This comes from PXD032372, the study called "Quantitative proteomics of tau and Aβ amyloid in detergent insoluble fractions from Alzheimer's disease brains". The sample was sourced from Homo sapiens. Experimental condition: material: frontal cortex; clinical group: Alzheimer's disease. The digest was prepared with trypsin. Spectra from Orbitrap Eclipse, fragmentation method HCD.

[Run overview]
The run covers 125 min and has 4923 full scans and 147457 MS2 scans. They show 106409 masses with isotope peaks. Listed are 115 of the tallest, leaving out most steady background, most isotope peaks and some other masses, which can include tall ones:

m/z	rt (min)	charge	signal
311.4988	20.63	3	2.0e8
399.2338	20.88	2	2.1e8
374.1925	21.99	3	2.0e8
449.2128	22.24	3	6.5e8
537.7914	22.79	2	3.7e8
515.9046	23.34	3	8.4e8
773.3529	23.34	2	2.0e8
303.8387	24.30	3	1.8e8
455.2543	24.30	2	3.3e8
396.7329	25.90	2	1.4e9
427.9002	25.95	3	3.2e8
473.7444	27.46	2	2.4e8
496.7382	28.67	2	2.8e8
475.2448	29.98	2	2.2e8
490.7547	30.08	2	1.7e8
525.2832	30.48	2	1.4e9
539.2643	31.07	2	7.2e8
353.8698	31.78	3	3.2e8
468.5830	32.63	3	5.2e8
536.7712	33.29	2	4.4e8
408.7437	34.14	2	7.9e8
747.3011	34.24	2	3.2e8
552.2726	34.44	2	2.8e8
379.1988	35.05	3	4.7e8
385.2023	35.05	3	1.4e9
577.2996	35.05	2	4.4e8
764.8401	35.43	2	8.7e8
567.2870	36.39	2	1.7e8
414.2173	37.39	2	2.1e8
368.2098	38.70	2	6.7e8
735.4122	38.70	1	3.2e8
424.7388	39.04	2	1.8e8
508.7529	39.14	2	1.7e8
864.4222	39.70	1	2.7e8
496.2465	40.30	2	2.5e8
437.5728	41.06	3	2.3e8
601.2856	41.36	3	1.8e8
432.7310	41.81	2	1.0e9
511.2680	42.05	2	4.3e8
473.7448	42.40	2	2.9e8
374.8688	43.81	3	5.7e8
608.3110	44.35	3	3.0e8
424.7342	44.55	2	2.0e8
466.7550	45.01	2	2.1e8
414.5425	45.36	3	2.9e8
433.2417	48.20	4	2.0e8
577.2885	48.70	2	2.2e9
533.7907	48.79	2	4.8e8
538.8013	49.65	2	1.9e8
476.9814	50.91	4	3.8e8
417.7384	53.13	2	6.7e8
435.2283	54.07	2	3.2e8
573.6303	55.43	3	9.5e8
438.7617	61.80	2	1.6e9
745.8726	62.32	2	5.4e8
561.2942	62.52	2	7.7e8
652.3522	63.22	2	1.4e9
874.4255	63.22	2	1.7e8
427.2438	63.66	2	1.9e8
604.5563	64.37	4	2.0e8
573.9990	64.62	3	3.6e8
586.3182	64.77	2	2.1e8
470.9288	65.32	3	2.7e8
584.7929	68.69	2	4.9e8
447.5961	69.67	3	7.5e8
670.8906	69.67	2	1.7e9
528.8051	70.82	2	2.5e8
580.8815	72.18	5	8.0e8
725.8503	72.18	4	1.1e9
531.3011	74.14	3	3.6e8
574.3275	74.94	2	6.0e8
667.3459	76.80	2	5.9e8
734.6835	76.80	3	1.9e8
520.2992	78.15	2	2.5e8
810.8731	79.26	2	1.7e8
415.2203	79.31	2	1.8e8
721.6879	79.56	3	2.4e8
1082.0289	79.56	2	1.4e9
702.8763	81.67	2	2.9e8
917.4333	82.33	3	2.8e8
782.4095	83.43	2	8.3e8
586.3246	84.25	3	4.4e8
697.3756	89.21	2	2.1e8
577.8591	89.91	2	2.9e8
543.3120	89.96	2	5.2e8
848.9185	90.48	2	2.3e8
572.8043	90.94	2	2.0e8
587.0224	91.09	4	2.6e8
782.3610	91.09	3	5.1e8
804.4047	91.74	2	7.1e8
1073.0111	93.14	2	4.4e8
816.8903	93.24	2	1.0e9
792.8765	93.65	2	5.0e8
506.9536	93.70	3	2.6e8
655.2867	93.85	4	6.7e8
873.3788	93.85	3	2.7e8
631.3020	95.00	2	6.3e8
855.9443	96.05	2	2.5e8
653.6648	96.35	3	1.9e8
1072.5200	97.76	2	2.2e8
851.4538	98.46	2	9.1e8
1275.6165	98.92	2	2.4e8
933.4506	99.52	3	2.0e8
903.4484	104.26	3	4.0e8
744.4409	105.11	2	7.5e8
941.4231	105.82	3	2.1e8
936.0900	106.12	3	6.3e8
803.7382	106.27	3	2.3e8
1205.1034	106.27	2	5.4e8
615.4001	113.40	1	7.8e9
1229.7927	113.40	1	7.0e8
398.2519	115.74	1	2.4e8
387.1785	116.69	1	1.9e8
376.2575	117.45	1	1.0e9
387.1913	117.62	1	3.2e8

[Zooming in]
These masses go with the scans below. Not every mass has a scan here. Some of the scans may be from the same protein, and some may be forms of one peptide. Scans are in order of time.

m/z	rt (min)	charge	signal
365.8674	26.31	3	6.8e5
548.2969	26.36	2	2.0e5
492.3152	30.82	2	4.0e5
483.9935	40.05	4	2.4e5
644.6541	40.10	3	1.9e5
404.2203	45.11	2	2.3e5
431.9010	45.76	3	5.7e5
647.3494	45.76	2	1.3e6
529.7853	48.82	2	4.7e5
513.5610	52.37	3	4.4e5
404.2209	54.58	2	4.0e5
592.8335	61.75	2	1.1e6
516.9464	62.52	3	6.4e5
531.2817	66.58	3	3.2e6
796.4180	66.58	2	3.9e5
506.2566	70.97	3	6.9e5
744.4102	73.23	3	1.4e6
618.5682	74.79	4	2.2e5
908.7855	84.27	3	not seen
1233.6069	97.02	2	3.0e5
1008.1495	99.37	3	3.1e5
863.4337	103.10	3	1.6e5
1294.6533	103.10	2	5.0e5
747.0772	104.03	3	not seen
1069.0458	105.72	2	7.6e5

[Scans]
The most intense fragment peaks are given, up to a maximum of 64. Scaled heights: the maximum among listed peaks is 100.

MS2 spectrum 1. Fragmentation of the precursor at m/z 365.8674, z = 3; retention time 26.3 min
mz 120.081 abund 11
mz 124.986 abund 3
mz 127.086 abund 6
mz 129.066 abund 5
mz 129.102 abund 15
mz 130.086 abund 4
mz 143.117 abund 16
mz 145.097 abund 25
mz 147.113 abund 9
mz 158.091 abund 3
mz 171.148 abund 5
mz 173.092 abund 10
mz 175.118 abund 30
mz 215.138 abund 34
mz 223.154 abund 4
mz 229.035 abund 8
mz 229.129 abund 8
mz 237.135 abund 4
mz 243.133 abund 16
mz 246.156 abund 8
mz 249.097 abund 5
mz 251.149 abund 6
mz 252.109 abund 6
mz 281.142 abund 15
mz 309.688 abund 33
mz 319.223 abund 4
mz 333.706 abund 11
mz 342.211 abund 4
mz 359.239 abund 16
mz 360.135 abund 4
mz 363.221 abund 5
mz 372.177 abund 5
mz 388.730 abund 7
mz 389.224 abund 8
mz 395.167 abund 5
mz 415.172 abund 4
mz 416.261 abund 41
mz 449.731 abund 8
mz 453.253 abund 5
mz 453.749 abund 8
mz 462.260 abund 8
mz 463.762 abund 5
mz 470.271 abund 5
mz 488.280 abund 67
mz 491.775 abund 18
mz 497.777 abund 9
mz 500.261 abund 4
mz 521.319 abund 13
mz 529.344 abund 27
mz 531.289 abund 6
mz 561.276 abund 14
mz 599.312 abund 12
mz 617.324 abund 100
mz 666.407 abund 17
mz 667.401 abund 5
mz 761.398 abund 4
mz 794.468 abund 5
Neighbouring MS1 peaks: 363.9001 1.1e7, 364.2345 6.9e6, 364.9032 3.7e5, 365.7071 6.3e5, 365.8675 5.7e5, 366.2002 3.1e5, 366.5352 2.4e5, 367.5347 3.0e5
Candidate peptides:
* TAEQHLGLAR [99%]
Ion assignments: {"a2": 145.097, "y1-NH3": 158.091, "b2": 173.092, "y1": 175.118, "y2-NH3": 229.129, "y2": 246.156, "y6++": 333.706, "y3-NH3": 342.211, "y3": 359.239, "y7-NH3++": 389.224, "EQH internal": 395.167, "y4": 416.261, "y8-H2O++": 453.253, "y8-NH3++": 453.749, "y8++": 462.260, "y9++": 497.777, "y5": 529.344, "y6": 666.407, "y7": 794.468}

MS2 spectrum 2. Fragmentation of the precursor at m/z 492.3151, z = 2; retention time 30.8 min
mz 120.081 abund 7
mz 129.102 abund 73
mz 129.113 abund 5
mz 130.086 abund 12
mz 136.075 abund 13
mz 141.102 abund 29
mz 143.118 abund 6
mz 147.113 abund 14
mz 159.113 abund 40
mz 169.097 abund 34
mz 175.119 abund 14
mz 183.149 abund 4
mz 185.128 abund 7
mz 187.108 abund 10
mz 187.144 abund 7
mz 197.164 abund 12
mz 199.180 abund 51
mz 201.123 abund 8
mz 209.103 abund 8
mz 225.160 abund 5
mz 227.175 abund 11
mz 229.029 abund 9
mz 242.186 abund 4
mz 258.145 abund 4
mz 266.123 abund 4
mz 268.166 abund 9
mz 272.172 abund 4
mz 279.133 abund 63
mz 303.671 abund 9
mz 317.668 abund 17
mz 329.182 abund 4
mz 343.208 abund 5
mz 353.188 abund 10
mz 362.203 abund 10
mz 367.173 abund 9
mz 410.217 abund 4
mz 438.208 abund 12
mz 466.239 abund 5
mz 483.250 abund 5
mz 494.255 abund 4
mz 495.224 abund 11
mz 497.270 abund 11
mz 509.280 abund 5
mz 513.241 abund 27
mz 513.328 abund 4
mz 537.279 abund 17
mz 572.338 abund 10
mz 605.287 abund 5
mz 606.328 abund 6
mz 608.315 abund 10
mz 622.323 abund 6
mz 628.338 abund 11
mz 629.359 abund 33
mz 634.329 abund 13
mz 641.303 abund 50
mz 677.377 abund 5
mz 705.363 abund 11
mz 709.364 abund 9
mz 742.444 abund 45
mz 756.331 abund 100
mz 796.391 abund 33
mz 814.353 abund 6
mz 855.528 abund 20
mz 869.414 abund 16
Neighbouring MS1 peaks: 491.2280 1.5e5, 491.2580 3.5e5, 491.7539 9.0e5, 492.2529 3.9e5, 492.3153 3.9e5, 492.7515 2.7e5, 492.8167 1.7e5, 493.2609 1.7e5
Candidate peptides:
* KLLGPISQK [99%]
Ion assignments: {"y1-H2O": 129.102, "y1-NH3": 130.086, "y1": 147.113, "b2-NH3": 225.160, "b2": 242.186, "y2-NH3": 258.145, "y3": 362.203, "y5": 572.338, "y6": 629.359, "y7": 742.444, "y8": 855.528}

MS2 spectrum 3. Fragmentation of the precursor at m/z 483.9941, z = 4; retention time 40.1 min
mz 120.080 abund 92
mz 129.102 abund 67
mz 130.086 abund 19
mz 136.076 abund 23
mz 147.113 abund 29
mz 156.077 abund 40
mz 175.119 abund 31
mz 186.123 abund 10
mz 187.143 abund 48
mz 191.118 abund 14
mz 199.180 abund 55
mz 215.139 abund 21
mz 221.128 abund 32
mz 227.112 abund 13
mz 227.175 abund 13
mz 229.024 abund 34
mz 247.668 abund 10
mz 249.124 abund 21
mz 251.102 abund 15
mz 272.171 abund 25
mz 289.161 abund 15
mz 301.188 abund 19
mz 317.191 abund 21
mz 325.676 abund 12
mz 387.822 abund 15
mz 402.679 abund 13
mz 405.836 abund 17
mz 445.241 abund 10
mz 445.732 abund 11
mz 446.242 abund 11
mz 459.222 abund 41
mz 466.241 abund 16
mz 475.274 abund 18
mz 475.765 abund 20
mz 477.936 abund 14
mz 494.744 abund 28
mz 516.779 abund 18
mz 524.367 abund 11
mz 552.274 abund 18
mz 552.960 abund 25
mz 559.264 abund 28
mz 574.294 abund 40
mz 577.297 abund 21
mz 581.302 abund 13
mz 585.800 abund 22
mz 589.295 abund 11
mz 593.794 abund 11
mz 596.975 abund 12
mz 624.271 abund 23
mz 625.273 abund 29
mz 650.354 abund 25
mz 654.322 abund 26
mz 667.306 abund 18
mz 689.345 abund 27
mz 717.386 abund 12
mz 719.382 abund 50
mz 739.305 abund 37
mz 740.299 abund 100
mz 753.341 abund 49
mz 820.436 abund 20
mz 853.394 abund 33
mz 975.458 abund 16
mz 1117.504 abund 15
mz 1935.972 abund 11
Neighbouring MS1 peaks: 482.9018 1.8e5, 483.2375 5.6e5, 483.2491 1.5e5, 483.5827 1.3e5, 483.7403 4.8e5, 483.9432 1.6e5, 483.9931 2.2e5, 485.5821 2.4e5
Candidate peptides:
* VNHVHGC[Carbamidomethyl]LAELQEQAAR via the M+1 peak [85%]
* none of these [15%]
Ion assignments: {"y1": 175.119, "a2": 186.123, "y3": 317.191, "b7++": 402.679, "b8++": 459.222, "b9++": 494.744, "b10++": 559.264, "y5": 574.294, "b10": 1117.504}

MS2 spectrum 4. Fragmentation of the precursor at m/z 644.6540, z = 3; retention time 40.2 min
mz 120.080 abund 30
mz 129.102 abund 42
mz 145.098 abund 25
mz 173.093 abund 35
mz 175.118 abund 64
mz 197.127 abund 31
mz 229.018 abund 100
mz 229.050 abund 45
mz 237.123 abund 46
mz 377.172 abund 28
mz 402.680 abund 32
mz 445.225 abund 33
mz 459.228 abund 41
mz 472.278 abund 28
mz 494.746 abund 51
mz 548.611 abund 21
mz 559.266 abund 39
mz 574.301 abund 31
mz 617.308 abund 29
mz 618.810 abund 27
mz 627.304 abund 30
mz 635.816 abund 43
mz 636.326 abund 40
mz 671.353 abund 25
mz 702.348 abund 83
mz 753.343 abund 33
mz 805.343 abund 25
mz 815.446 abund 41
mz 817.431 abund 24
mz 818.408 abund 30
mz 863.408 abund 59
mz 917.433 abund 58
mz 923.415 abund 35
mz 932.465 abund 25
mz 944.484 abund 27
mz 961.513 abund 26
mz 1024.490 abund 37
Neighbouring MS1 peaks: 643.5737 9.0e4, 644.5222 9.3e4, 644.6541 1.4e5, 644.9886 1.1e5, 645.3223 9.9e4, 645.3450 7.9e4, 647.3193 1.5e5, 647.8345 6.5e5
Candidate peptides:
* VNHVHGC[Carbamidomethyl]LAELQEQAAR [90%]
Ion assignments: {"y1": 175.118, "b7++": 402.680, "b8++": 459.228, "b9++": 494.746, "b10++": 559.266, "y5": 574.301, "b6-NH3": 627.304, "y11-H2O++": 635.816, "y6": 702.348, "y7": 815.446, "b8": 917.433, "y8": 944.484}

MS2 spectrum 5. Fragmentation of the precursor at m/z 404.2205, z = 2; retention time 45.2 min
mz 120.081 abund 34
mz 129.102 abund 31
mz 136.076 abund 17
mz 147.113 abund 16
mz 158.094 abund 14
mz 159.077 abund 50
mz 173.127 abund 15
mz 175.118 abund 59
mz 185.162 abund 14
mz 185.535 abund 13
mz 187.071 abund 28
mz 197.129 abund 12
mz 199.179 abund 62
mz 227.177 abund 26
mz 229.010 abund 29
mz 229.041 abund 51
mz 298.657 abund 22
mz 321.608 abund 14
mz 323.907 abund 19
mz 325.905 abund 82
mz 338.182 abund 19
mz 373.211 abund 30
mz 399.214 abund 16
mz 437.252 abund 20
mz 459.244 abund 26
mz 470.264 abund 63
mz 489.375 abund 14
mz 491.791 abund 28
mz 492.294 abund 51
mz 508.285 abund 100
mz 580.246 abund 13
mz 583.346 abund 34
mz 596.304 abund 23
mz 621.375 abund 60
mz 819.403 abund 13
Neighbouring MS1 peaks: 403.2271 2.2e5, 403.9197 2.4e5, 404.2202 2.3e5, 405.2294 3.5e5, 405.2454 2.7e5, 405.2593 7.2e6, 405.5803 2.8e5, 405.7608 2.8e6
Candidate peptides:
* DALAVYR [99%]
Ion assignments: {"Y immonium": 136.076, "y1-NH3": 158.094, "a2": 159.077, "y1": 175.118, "b2": 187.071, "y2": 338.182, "y3": 437.252, "b5": 470.264, "y4": 508.285, "y5": 621.375}

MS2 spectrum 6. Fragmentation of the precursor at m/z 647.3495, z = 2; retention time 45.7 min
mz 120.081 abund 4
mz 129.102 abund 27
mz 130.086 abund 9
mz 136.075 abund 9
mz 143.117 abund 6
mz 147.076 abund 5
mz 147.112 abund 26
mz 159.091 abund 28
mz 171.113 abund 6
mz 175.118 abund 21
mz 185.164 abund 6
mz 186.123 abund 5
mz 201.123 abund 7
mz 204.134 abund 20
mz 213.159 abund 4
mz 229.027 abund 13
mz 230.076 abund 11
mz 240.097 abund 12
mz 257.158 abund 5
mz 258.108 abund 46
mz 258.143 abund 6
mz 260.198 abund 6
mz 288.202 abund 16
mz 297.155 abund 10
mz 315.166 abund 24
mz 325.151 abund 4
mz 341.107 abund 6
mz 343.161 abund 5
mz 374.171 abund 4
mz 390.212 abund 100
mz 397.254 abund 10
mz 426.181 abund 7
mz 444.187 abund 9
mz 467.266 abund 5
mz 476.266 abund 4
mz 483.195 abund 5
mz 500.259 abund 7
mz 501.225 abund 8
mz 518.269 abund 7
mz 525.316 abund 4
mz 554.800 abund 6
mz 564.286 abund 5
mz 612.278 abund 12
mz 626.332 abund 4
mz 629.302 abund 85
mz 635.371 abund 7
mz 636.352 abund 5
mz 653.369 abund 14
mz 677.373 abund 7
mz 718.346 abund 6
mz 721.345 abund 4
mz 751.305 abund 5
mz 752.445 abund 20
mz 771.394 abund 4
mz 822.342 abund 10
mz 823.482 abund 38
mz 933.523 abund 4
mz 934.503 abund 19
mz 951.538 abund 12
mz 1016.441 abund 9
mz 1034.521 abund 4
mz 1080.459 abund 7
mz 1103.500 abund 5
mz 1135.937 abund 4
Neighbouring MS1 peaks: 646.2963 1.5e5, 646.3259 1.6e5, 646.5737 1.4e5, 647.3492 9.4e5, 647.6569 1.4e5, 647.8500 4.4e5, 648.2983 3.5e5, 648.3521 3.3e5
Candidate peptides:
* GN[Deamidated]GLQAVQQHIK [98%]
Ion assignments: {"y1-H2O": 129.102, "y1-NH3": 130.086, "y1": 147.112, "b3": 230.076, "y2": 260.198, "a4": 315.166, "b4-H2O": 325.151, "b4": 343.161, "y3": 397.254, "y8++": 476.266, "y4": 525.316, "y5-NH3": 636.352, "y5": 653.369, "y6": 752.445, "y7": 823.482, "y8-NH3": 934.503, "y8": 951.538, "b10": 1034.521}

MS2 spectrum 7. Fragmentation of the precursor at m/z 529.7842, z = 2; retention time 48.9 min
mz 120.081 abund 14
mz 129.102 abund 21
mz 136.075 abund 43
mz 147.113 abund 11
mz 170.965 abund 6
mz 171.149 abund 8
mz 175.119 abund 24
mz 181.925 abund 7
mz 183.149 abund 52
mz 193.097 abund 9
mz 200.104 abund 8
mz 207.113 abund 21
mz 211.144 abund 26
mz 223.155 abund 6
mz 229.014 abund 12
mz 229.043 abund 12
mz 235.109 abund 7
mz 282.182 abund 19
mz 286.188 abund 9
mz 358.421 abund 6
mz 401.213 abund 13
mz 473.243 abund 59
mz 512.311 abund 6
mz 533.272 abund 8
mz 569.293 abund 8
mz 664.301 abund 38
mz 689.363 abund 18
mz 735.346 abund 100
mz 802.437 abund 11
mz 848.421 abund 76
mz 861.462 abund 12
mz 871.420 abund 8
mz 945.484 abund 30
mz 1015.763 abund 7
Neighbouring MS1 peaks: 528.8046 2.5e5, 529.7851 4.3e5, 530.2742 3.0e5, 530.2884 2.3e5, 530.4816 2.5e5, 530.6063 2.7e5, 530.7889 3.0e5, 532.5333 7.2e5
Candidate peptides:
* LPLAMQTER [99%]
Ion assignments: {"y1": 175.119, "a2": 183.149, "b2": 211.144, "PLA internal": 282.182, "y8++": 473.243, "y4": 533.272, "y5": 664.301, "y6": 735.346, "y7": 848.421, "y8": 945.484}

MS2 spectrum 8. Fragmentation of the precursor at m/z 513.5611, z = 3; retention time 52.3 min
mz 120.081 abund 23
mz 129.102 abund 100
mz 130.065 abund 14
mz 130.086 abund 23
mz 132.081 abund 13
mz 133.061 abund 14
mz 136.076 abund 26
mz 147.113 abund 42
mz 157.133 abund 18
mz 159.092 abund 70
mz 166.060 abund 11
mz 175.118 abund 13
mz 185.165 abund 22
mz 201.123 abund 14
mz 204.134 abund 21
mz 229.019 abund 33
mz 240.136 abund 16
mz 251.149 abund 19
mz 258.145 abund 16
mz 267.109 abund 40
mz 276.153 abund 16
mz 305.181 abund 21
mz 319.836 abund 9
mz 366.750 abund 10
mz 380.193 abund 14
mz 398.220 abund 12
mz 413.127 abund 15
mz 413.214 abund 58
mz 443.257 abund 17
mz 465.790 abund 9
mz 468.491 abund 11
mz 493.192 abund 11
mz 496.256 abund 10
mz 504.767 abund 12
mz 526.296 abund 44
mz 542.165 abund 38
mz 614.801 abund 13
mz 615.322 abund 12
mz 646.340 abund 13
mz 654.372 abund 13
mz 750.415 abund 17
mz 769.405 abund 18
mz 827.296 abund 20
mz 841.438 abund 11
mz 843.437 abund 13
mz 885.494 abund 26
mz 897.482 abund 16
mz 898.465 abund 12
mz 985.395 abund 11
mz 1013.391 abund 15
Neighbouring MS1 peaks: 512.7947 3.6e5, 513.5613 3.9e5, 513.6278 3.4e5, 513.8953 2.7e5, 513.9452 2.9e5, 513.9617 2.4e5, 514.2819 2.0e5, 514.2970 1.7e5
Candidate peptides:
* DC[Carbamidomethyl]HELDGWIHEK [99%]
Ion assignments: {"y1-H2O": 129.102, "y1-NH3": 130.086, "y1": 147.113, "W immonium": 159.092, "y2-H2O": 258.145, "y2": 276.153, "HEL internal": 380.193, "b3": 413.127, "y3": 413.214, "y4": 526.296, "b4": 542.165, "y6": 769.405, "b7": 827.296, "b8": 1013.391}

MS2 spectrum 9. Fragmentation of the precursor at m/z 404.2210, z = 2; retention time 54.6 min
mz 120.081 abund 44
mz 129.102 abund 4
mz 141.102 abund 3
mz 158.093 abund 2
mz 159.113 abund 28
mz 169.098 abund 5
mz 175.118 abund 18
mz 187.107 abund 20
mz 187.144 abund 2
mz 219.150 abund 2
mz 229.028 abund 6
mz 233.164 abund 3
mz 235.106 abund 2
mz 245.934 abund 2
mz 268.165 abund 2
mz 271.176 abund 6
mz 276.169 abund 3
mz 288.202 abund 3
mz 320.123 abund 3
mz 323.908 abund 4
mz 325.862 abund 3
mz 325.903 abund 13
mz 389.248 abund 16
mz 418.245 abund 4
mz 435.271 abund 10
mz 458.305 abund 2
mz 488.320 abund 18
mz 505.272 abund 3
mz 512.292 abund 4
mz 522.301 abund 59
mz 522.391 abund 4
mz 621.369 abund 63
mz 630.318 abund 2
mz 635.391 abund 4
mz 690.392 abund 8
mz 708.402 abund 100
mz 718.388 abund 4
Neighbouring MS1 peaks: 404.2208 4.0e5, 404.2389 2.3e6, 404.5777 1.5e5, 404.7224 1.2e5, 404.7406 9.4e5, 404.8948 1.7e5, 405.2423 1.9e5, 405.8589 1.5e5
Candidate peptides:
* DGFVLTR [99%]
Ion assignments: {"F immonium": 120.081, "y1-NH3": 158.093, "y1": 175.118, "y2": 276.169, "b3": 320.123, "y3": 389.248, "y4": 488.320, "y5": 635.391}

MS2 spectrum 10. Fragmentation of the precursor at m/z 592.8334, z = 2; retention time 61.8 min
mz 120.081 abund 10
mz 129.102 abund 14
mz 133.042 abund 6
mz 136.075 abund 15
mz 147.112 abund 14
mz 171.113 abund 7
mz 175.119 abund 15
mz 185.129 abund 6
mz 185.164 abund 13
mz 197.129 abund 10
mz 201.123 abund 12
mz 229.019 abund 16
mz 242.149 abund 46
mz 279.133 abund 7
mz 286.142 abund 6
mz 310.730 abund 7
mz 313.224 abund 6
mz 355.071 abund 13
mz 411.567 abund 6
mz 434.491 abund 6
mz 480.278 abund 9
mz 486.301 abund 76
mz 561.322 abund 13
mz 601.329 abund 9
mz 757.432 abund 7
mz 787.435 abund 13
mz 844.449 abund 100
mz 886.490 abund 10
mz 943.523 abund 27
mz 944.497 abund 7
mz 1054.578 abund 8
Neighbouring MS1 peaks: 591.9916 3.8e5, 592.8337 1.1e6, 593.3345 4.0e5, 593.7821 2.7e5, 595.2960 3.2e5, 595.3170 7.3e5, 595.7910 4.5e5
Candidate peptides:
* GALVGSVDPTLR [99%]
Ion assignments: {"y1": 175.119, "AL internal": 185.129, "b3": 242.149, "y4": 486.301, "y5": 601.329, "y7": 787.435, "y8": 844.449, "y9": 943.523}

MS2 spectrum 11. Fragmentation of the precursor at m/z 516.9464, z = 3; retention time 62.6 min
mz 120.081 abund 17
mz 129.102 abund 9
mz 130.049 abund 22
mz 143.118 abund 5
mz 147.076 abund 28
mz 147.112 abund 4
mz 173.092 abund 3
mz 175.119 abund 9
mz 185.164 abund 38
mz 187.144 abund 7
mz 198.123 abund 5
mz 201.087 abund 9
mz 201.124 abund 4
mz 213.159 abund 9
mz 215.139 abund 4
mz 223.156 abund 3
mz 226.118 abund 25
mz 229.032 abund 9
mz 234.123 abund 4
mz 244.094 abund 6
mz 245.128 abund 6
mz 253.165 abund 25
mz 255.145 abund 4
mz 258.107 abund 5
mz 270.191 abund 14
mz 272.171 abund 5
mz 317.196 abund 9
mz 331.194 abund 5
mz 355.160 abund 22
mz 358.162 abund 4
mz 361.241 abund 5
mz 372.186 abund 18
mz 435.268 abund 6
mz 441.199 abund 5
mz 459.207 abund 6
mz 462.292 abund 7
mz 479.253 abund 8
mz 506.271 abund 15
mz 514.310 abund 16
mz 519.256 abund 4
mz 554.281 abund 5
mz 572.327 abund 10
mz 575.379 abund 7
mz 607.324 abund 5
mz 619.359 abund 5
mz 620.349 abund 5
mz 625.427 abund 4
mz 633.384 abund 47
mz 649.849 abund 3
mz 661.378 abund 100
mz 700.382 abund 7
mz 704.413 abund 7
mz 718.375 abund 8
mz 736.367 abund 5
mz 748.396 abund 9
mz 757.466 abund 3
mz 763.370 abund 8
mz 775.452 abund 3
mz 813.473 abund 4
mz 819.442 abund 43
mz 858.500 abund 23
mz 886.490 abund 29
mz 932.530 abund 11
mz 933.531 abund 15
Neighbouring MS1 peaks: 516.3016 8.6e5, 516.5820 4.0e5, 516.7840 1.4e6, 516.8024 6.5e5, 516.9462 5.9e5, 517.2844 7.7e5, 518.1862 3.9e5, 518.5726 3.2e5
Candidate peptides:
* LHDQLELQHFLR [90%]
Ion assignments: {"F immonium": 120.081, "y1": 175.119, "a2": 223.156, "y2-H2O": 270.191, "y3": 435.268, "y11+++": 479.253, "y4": 572.327, "b5": 607.324, "y10++": 649.849, "y5": 700.382, "y11++": 718.375, "b6": 736.367, "y6": 813.473}
Another precursor seems to contribute: VLDELTLTK (2+, m/z 516.30): y1 147.112, b2 213.159, y4 462.292, y5 575.379, y6 704.413, y7 819.442, y8 932.530

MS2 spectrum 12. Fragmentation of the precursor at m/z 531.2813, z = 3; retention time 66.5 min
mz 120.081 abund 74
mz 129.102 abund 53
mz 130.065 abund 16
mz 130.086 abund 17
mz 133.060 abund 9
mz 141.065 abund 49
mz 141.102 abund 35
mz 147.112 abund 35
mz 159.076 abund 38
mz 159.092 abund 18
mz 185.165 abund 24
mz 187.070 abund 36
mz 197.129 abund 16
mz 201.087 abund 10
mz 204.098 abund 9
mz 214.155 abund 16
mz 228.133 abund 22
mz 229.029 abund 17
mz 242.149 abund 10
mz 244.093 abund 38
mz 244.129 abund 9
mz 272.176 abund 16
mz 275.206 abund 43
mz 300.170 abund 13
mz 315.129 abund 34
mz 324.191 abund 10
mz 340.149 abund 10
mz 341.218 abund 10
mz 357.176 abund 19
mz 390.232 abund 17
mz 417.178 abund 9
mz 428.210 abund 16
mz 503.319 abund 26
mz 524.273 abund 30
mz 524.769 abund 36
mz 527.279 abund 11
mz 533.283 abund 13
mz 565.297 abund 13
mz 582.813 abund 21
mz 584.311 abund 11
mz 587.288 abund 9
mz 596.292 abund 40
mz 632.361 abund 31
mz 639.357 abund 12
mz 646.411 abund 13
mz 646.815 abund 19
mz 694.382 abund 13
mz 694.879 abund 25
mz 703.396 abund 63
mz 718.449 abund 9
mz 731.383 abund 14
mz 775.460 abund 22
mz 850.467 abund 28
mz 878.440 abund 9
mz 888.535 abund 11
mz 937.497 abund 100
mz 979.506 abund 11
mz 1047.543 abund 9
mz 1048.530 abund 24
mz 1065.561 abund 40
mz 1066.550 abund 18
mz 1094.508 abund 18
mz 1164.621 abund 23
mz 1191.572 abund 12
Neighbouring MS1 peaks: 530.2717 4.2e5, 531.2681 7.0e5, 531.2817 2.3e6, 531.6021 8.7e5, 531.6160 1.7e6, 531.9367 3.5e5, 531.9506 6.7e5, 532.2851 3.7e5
Candidate peptides:
* ADQLVQSFAELDKK [99%]
Ion assignments: {"F immonium": 120.081, "y1-H2O": 129.102, "y1-NH3": 130.086, "y1": 147.112, "a2": 159.076, "b2": 187.070, "AE internal": 201.087, "QL-CO internal": 214.155, "VQ internal": 228.133, "QL internal": 242.149, "DQ internal": 244.093, "DK internal": 244.129, "y2": 275.206, "b3": 315.129, "QLV internal": 341.218, "DQL internal": 357.176, "y3": 390.232, "b4": 428.210, "y4": 503.319, "y9-H2O++": 524.273, "y9-NH3++": 524.769, "b5": 527.279, "y9++": 533.283, "y10++": 582.813, "y5": 632.361, "y11++": 639.357, "y12-H2O++": 694.382, "y12-NH3++": 694.879, "y6": 703.396, "y7": 850.467, "y8": 937.497, "y9-H2O": 1047.543, "y9-NH3": 1048.530, "y9": 1065.561, "y10": 1164.621}

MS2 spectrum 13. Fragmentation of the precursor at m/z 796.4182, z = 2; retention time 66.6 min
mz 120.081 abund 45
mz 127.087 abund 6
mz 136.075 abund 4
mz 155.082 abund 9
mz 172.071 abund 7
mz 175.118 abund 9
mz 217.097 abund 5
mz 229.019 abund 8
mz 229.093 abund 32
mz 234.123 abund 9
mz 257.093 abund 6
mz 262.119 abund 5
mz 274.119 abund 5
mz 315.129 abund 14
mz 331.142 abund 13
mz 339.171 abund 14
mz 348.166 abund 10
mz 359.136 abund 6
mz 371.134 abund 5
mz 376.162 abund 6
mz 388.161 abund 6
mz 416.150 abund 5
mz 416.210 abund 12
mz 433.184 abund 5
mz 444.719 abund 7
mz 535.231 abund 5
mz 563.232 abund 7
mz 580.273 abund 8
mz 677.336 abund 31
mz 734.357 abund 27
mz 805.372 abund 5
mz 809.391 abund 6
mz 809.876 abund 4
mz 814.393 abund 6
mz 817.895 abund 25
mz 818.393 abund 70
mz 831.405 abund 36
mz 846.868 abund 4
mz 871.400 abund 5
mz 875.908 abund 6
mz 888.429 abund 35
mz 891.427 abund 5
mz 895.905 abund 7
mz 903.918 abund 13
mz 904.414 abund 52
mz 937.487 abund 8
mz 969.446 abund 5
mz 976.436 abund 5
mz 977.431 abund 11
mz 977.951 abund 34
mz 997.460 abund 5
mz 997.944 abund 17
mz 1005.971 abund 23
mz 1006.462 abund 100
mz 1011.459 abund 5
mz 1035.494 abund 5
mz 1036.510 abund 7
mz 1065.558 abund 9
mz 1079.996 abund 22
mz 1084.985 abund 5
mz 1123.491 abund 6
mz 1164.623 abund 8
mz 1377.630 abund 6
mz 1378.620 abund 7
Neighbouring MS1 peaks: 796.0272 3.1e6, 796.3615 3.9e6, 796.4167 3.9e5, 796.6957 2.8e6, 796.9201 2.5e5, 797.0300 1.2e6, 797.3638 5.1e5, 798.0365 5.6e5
The same neutral mass as scan 12, in a different charge state and at about the same time. The peaks in common include that scan's b3, y8, y9 and y10.
Candidate peptides:
* ADQLVQSFAELDKK [90%]
Ion assignments: {"F immonium": 120.081, "b3": 315.129, "y8": 937.487, "y9": 1065.558, "y10": 1164.623}

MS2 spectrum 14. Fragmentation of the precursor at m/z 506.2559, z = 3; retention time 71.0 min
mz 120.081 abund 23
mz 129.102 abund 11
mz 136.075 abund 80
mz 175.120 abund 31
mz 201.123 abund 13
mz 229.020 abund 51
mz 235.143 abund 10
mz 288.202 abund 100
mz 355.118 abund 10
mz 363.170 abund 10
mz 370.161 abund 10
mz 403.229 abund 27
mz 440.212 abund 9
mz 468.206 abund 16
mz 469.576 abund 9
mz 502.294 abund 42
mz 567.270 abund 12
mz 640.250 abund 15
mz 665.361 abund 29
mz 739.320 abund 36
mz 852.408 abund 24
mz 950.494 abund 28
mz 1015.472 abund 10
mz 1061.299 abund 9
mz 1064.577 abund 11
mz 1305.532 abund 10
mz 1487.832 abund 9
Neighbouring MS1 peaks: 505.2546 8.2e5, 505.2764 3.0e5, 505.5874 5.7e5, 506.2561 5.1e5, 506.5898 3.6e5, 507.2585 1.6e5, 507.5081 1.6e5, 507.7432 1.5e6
Candidate peptides:
* VGC[Carbamidomethyl]HIGDLYVDLR [99%]
Ion assignments: {"a2": 129.102, "Y immonium": 136.075, "y1": 175.120, "y2": 288.202, "GC[Carbamidomethyl]H internal": 355.118, "b7++": 370.161, "y3": 403.229, "y4": 502.294, "b5": 567.270, "y5": 665.361, "b7": 739.320, "b8": 852.408, "y8": 950.494, "b9": 1015.472}

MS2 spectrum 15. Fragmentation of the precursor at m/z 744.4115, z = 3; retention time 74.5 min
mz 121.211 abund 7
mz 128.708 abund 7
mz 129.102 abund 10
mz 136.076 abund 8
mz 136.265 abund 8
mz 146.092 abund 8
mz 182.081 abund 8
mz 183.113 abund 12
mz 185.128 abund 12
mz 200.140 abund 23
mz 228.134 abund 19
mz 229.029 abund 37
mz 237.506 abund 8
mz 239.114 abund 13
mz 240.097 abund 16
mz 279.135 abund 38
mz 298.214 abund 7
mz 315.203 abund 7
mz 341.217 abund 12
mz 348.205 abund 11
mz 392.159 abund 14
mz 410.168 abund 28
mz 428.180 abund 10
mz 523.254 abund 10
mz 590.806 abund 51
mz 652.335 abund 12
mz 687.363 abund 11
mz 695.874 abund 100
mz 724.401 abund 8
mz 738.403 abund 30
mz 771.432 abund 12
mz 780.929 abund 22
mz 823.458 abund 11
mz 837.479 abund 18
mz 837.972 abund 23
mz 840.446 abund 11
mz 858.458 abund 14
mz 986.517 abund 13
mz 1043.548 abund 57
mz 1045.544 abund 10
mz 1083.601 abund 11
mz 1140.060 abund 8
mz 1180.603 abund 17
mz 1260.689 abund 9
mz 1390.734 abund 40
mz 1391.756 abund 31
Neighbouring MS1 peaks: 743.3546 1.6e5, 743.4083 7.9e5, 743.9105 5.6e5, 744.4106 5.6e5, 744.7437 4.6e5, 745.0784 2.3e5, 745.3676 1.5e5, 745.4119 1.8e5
Candidate peptides:
* QQSTLIAVPLHGQSPLVTGER [90%]
Ion assignments: {"IA internal": 185.128, "b2-H2O": 239.114, "b2-NH3": 240.097, "LIA internal": 298.214, "PLH internal": 348.205, "b4-NH3": 428.180, "y11++": 590.806, "y13-NH3++": 687.363, "y13++": 695.874, "b7-H2O": 724.401, "parent-H2O+++": 738.403, "y7": 771.432, "y15++": 780.929, "b8-H2O": 823.458, "y16++": 837.479, "y8-H2O": 840.446, "y8": 858.458, "y9": 986.517, "y10": 1043.548, "y11": 1180.603, "y13": 1390.734}

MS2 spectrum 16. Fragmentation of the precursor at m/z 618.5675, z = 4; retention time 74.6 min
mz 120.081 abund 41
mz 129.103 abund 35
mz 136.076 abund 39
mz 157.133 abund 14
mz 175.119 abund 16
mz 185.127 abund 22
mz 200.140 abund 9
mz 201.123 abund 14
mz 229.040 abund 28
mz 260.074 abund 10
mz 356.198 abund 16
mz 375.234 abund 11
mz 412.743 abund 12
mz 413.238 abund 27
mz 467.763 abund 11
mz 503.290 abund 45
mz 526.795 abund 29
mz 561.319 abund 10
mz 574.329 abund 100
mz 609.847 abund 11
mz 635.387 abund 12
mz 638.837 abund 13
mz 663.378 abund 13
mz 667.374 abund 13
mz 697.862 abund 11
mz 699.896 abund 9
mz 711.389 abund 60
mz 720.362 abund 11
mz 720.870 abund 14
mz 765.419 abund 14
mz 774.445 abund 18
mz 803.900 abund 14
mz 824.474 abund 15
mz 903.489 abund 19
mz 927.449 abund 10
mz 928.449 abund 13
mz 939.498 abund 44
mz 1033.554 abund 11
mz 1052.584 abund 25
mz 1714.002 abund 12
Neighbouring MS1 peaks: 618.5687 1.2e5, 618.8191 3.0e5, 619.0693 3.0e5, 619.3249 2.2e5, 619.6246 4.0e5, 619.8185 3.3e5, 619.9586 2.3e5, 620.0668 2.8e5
Candidate peptides:
* KHLQLEQGVENYEESIAQLSR [90%]
Ion assignments: {"Y immonium": 136.076, "y1": 175.119, "y3": 375.234, "b8++": 467.763, "y4": 503.290, "y5": 574.329, "b11++": 638.837, "b12++": 720.362, "b12++ 13C": 720.870, "y7": 774.445, "y8": 903.489}

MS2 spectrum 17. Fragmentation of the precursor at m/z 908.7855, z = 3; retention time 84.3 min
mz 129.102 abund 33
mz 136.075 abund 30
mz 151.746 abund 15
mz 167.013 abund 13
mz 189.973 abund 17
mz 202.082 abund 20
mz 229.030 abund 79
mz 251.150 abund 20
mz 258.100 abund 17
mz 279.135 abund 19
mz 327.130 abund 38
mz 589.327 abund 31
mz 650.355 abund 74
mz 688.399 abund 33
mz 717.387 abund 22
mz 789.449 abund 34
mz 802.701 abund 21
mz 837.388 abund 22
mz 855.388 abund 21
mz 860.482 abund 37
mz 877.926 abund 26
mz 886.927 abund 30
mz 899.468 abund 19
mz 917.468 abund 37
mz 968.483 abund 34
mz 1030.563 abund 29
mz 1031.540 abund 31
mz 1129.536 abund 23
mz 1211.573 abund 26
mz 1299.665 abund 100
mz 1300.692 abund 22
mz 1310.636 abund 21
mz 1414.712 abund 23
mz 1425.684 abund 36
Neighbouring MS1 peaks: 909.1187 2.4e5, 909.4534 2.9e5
Candidate peptides:
* LLHM[Oxidation]ESQLQDVDPGGDLATVNSQLK [90%]
Ion assignments: {"y1-H2O": 129.102, "NS internal": 202.082, "LH internal": 251.150, "DPGG internal": 327.130, "y5": 589.327, "y13++": 650.355, "y6": 688.399, "y7": 789.449, "b7-H2O": 837.388, "b7": 855.388, "y8": 860.482, "b8": 968.483, "b10": 1211.573, "y13": 1299.665, "b11": 1310.636, "y14": 1414.712, "b12": 1425.684}

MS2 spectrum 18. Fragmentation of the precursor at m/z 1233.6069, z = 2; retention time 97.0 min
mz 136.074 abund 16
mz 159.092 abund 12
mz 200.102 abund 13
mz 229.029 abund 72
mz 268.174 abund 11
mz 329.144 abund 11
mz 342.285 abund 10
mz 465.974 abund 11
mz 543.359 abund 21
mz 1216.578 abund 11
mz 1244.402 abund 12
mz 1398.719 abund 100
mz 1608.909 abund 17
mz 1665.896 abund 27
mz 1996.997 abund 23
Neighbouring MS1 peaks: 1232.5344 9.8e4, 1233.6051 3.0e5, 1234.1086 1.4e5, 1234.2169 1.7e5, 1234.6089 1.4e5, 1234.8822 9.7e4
Candidate peptides:
* AQEAAGGSEGPLPNSLEEADALLAR [60%]
* none of these [40%]
Ion assignments: {"b2": 200.102, "b3": 329.144, "y5": 543.359, "y13": 1398.719}

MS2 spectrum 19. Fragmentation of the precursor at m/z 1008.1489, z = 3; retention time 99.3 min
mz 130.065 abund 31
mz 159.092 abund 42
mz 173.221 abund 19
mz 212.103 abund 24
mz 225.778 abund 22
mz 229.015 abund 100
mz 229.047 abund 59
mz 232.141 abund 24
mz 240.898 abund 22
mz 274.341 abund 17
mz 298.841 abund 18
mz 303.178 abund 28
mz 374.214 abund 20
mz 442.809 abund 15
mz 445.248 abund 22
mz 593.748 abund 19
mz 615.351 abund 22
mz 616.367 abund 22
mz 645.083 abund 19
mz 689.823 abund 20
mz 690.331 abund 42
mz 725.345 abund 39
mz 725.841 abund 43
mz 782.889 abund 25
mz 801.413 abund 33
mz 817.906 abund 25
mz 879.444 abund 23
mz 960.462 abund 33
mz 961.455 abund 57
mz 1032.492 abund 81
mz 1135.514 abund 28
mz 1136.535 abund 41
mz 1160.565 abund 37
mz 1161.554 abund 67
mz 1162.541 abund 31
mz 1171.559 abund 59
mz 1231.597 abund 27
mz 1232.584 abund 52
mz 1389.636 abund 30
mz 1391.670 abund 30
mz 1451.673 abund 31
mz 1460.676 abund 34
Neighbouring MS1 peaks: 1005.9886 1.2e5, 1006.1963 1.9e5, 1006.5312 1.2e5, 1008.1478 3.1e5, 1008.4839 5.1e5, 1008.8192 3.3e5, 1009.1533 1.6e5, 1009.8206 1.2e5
Candidate peptides:
* LHQGAEELGAEWGALASAAQAC[Carbamidomethyl]GEAVAAAGR [90%]
Ion assignments: {"W immonium": 159.092, "y2": 232.141, "y3": 303.178, "y4": 374.214, "y5": 445.248, "y7": 615.351, "b13++": 689.823, "b14++": 725.345, "b14++ 13C": 725.841, "y9": 801.413, "y10": 961.455, "y11": 1032.492, "y12": 1160.565, "y13": 1231.597, "y15": 1389.636, "y16": 1460.676}

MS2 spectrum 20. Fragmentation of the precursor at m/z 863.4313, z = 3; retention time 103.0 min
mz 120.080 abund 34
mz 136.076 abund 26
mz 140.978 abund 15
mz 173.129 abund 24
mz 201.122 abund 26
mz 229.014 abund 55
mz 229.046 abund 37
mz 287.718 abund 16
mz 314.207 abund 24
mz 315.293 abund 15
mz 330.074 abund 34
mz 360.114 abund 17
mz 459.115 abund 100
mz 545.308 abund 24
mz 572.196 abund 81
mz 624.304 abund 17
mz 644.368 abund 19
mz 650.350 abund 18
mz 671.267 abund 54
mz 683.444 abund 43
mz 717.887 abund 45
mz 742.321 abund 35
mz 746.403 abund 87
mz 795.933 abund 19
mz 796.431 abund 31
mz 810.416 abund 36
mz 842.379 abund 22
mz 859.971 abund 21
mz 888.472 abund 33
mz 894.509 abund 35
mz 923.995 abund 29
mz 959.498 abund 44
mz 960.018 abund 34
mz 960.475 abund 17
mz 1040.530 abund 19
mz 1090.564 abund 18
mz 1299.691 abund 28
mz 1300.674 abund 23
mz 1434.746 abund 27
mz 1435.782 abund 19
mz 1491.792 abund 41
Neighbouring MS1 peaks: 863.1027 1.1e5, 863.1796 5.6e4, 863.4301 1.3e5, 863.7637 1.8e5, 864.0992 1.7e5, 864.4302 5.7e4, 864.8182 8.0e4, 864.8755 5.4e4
Candidate peptides:
* C[Pyro-carbamidomethyl]GEELVAAGGAVGPGADTVHLVGLAER [70%]
* none of these [30%]
Ion assignments: {"TV-CO internal": 173.129, "TV internal": 201.122, "b3": 330.074, "b4": 459.115, "y5": 545.308, "b5": 572.196, "y6": 644.368, "b6": 671.267, "y14++": 717.887, "b7": 742.321, "y15++": 746.403, "y16++": 795.933, "y16++ 13C": 796.431, "y18++": 859.971, "y19++": 888.472, "y8": 894.509, "y20++": 923.995, "y21++": 959.498, "y14": 1434.746, "y15": 1491.792}

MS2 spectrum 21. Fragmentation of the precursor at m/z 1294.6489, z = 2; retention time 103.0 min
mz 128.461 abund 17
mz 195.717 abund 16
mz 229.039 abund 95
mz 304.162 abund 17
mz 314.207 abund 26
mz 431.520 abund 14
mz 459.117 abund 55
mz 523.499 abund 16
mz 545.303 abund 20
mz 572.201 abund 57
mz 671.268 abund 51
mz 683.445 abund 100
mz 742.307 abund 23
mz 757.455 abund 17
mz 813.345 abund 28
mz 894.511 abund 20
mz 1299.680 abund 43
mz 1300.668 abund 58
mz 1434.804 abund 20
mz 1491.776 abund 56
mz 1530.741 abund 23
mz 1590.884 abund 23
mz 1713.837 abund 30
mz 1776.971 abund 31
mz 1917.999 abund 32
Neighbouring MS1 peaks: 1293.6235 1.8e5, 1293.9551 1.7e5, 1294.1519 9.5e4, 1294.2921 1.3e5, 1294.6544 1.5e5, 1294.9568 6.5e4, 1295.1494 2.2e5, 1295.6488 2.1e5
Candidate peptides:
* C[Pyro-carbamidomethyl]GEELVAAGGAVGPGADTVHLVGLAER [35%]
* none of these [65%]
Ion assignments: {"y2": 304.162, "b4": 459.117, "y5": 545.303, "b5": 572.201, "b6": 671.268, "b7": 742.307, "y7": 757.455, "b8": 813.345, "y8": 894.511, "y15": 1491.776, "y21": 1917.999}

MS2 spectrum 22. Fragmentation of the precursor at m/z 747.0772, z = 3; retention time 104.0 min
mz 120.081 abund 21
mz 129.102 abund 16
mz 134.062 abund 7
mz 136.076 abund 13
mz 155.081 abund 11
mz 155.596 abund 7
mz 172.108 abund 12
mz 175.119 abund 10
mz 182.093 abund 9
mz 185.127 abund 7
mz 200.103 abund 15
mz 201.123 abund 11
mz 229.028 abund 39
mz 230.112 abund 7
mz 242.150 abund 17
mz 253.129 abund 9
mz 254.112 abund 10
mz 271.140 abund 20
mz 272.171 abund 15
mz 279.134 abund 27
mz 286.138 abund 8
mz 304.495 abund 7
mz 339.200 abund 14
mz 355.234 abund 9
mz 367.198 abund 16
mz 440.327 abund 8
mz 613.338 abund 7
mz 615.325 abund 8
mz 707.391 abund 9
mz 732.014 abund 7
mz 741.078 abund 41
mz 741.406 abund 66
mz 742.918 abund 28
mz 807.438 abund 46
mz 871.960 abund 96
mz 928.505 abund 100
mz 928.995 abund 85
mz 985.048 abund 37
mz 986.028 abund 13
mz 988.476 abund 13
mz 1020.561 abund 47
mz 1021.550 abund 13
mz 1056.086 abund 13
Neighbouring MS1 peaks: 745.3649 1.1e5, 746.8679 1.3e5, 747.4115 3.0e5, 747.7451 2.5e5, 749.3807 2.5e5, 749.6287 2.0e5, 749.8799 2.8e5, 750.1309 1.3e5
Candidate peptides:
* QAALLEEAALLAERFPAQAAR [99%]
Ion assignments: {"F immonium": 120.081, "a2": 172.108, "y1": 175.119, "b2-H2O": 182.093, "AL internal": 185.127, "b2": 200.103, "b3-H2O": 253.129, "b3-NH3": 254.112, "b3": 271.140, "b4-NH3": 367.198, "y6": 613.338, "y13++": 707.391, "parent-H2O+++": 741.078, "parent-NH3+++": 741.406, "y14++": 742.918, "y15++": 807.438, "y16++": 871.960, "y17++": 928.505, "y18++": 985.048, "y19++": 1020.561, "y20++": 1056.086}

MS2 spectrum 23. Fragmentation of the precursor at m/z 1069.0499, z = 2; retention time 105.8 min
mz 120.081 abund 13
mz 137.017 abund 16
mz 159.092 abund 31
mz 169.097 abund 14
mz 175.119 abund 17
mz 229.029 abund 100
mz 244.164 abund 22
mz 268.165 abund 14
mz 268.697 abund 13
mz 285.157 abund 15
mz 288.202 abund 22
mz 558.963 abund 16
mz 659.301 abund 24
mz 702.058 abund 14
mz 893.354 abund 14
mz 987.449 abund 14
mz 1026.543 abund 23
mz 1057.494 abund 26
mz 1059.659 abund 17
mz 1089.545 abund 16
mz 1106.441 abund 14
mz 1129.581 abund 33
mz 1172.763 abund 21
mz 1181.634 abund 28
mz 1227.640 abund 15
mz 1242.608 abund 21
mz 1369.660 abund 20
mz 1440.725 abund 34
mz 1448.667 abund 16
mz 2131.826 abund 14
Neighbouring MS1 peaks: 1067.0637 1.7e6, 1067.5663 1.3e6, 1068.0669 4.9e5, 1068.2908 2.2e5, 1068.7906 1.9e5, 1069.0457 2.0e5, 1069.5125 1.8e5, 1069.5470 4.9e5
Candidate peptides:
* VQGVAELAQALAAEGYYDIR [90%]
Ion assignments: {"y1": 175.119, "b3": 285.157, "y2": 288.202, "y9": 1057.494, "y12": 1369.660, "y13": 1440.725}

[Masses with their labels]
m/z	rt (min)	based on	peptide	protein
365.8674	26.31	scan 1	TAEQHLGLAR	SPTBN4
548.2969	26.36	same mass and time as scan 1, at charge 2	TAEQHLGLAR	SPTBN4
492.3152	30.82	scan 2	KLLGPISQK	HDAC5
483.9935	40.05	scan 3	VNHVHGC[Carbamidomethyl]LAELQEQAAR via the M+1 peak	SPTBN4
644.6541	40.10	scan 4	VNHVHGC[Carbamidomethyl]LAELQEQAAR	SPTBN4
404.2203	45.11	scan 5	DALAVYR	SPTBN4
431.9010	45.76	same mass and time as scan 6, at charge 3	GN[Deamidated]GLQAVQQHIK	SPTBN4
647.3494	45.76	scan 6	GN[Deamidated]GLQAVQQHIK	SPTBN4
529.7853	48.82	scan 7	LPLAMQTER	SPTBN4
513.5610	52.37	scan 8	DC[Carbamidomethyl]HELDGWIHEK	SPTBN4
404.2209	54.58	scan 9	DGFVLTR	SPTBN4
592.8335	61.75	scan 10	GALVGSVDPTLR	HDAC5
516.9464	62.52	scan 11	LHDQLELQHFLR	SPTBN4
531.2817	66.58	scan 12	ADQLVQSFAELDKK	SPTBN4
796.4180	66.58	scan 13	ADQLVQSFAELDKK	SPTBN4
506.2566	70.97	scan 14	VGC[Carbamidomethyl]HIGDLYVDLR	SPTBN4
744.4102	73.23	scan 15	QQSTLIAVPLHGQSPLVTGER	HDAC5
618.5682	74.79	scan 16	KHLQLEQGVENYEESIAQLSR	SPTBN4
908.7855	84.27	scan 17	LLHM[Oxidation]ESQLQDVDPGGDLATVNSQLK	SPTBN4
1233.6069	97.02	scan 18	AQEAAGGSEGPLPNSLEEADALLAR (uncertain)	SPTBN4, if the peptide is right
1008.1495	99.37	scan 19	LHQGAEELGAEWGALASAAQAC[Carbamidomethyl]GEAVAAAGR	SPTBN4
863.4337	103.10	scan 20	C[Pyro-carbamidomethyl]GEELVAAGGAVGPGADTVHLVGLAER (uncertain)	SPTBN4, if the peptide is right
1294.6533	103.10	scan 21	C[Pyro-carbamidomethyl]GEELVAAGGAVGPGADTVHLVGLAER (only a guess)	SPTBN4, if the peptide is right
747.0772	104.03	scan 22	QAALLEEAALLAERFPAQAAR	SPTBN4
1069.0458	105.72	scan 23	VQGVAELAQALAAEGYYDIR	SPTBN4

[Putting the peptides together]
- Scans 1, 3, 4, 5, 6, 7, 8, 9, 11, 12, 13, 14, 16, 17, 19, 22 and 23: 15 peptides of Spectrin beta chain, non-erythrocytic 4 (SPTBN4, Q9H254). These scans cover residues 78-97, 247-256, 485-504, 619-635, 879-885, 1038-1089, 1301-1324, 1412-1450, 1535-1555 and 1662-1682 of its 2564 residues. Scans 18, 20 and 21 may belong here too.
- Scans 2, 10 and 15: 3 peptides of Histone deacetylase 5 (HDAC5, Q9UQL6). These scans cover residues 61-72, 456-476 and 766-774 of its 1122 residues.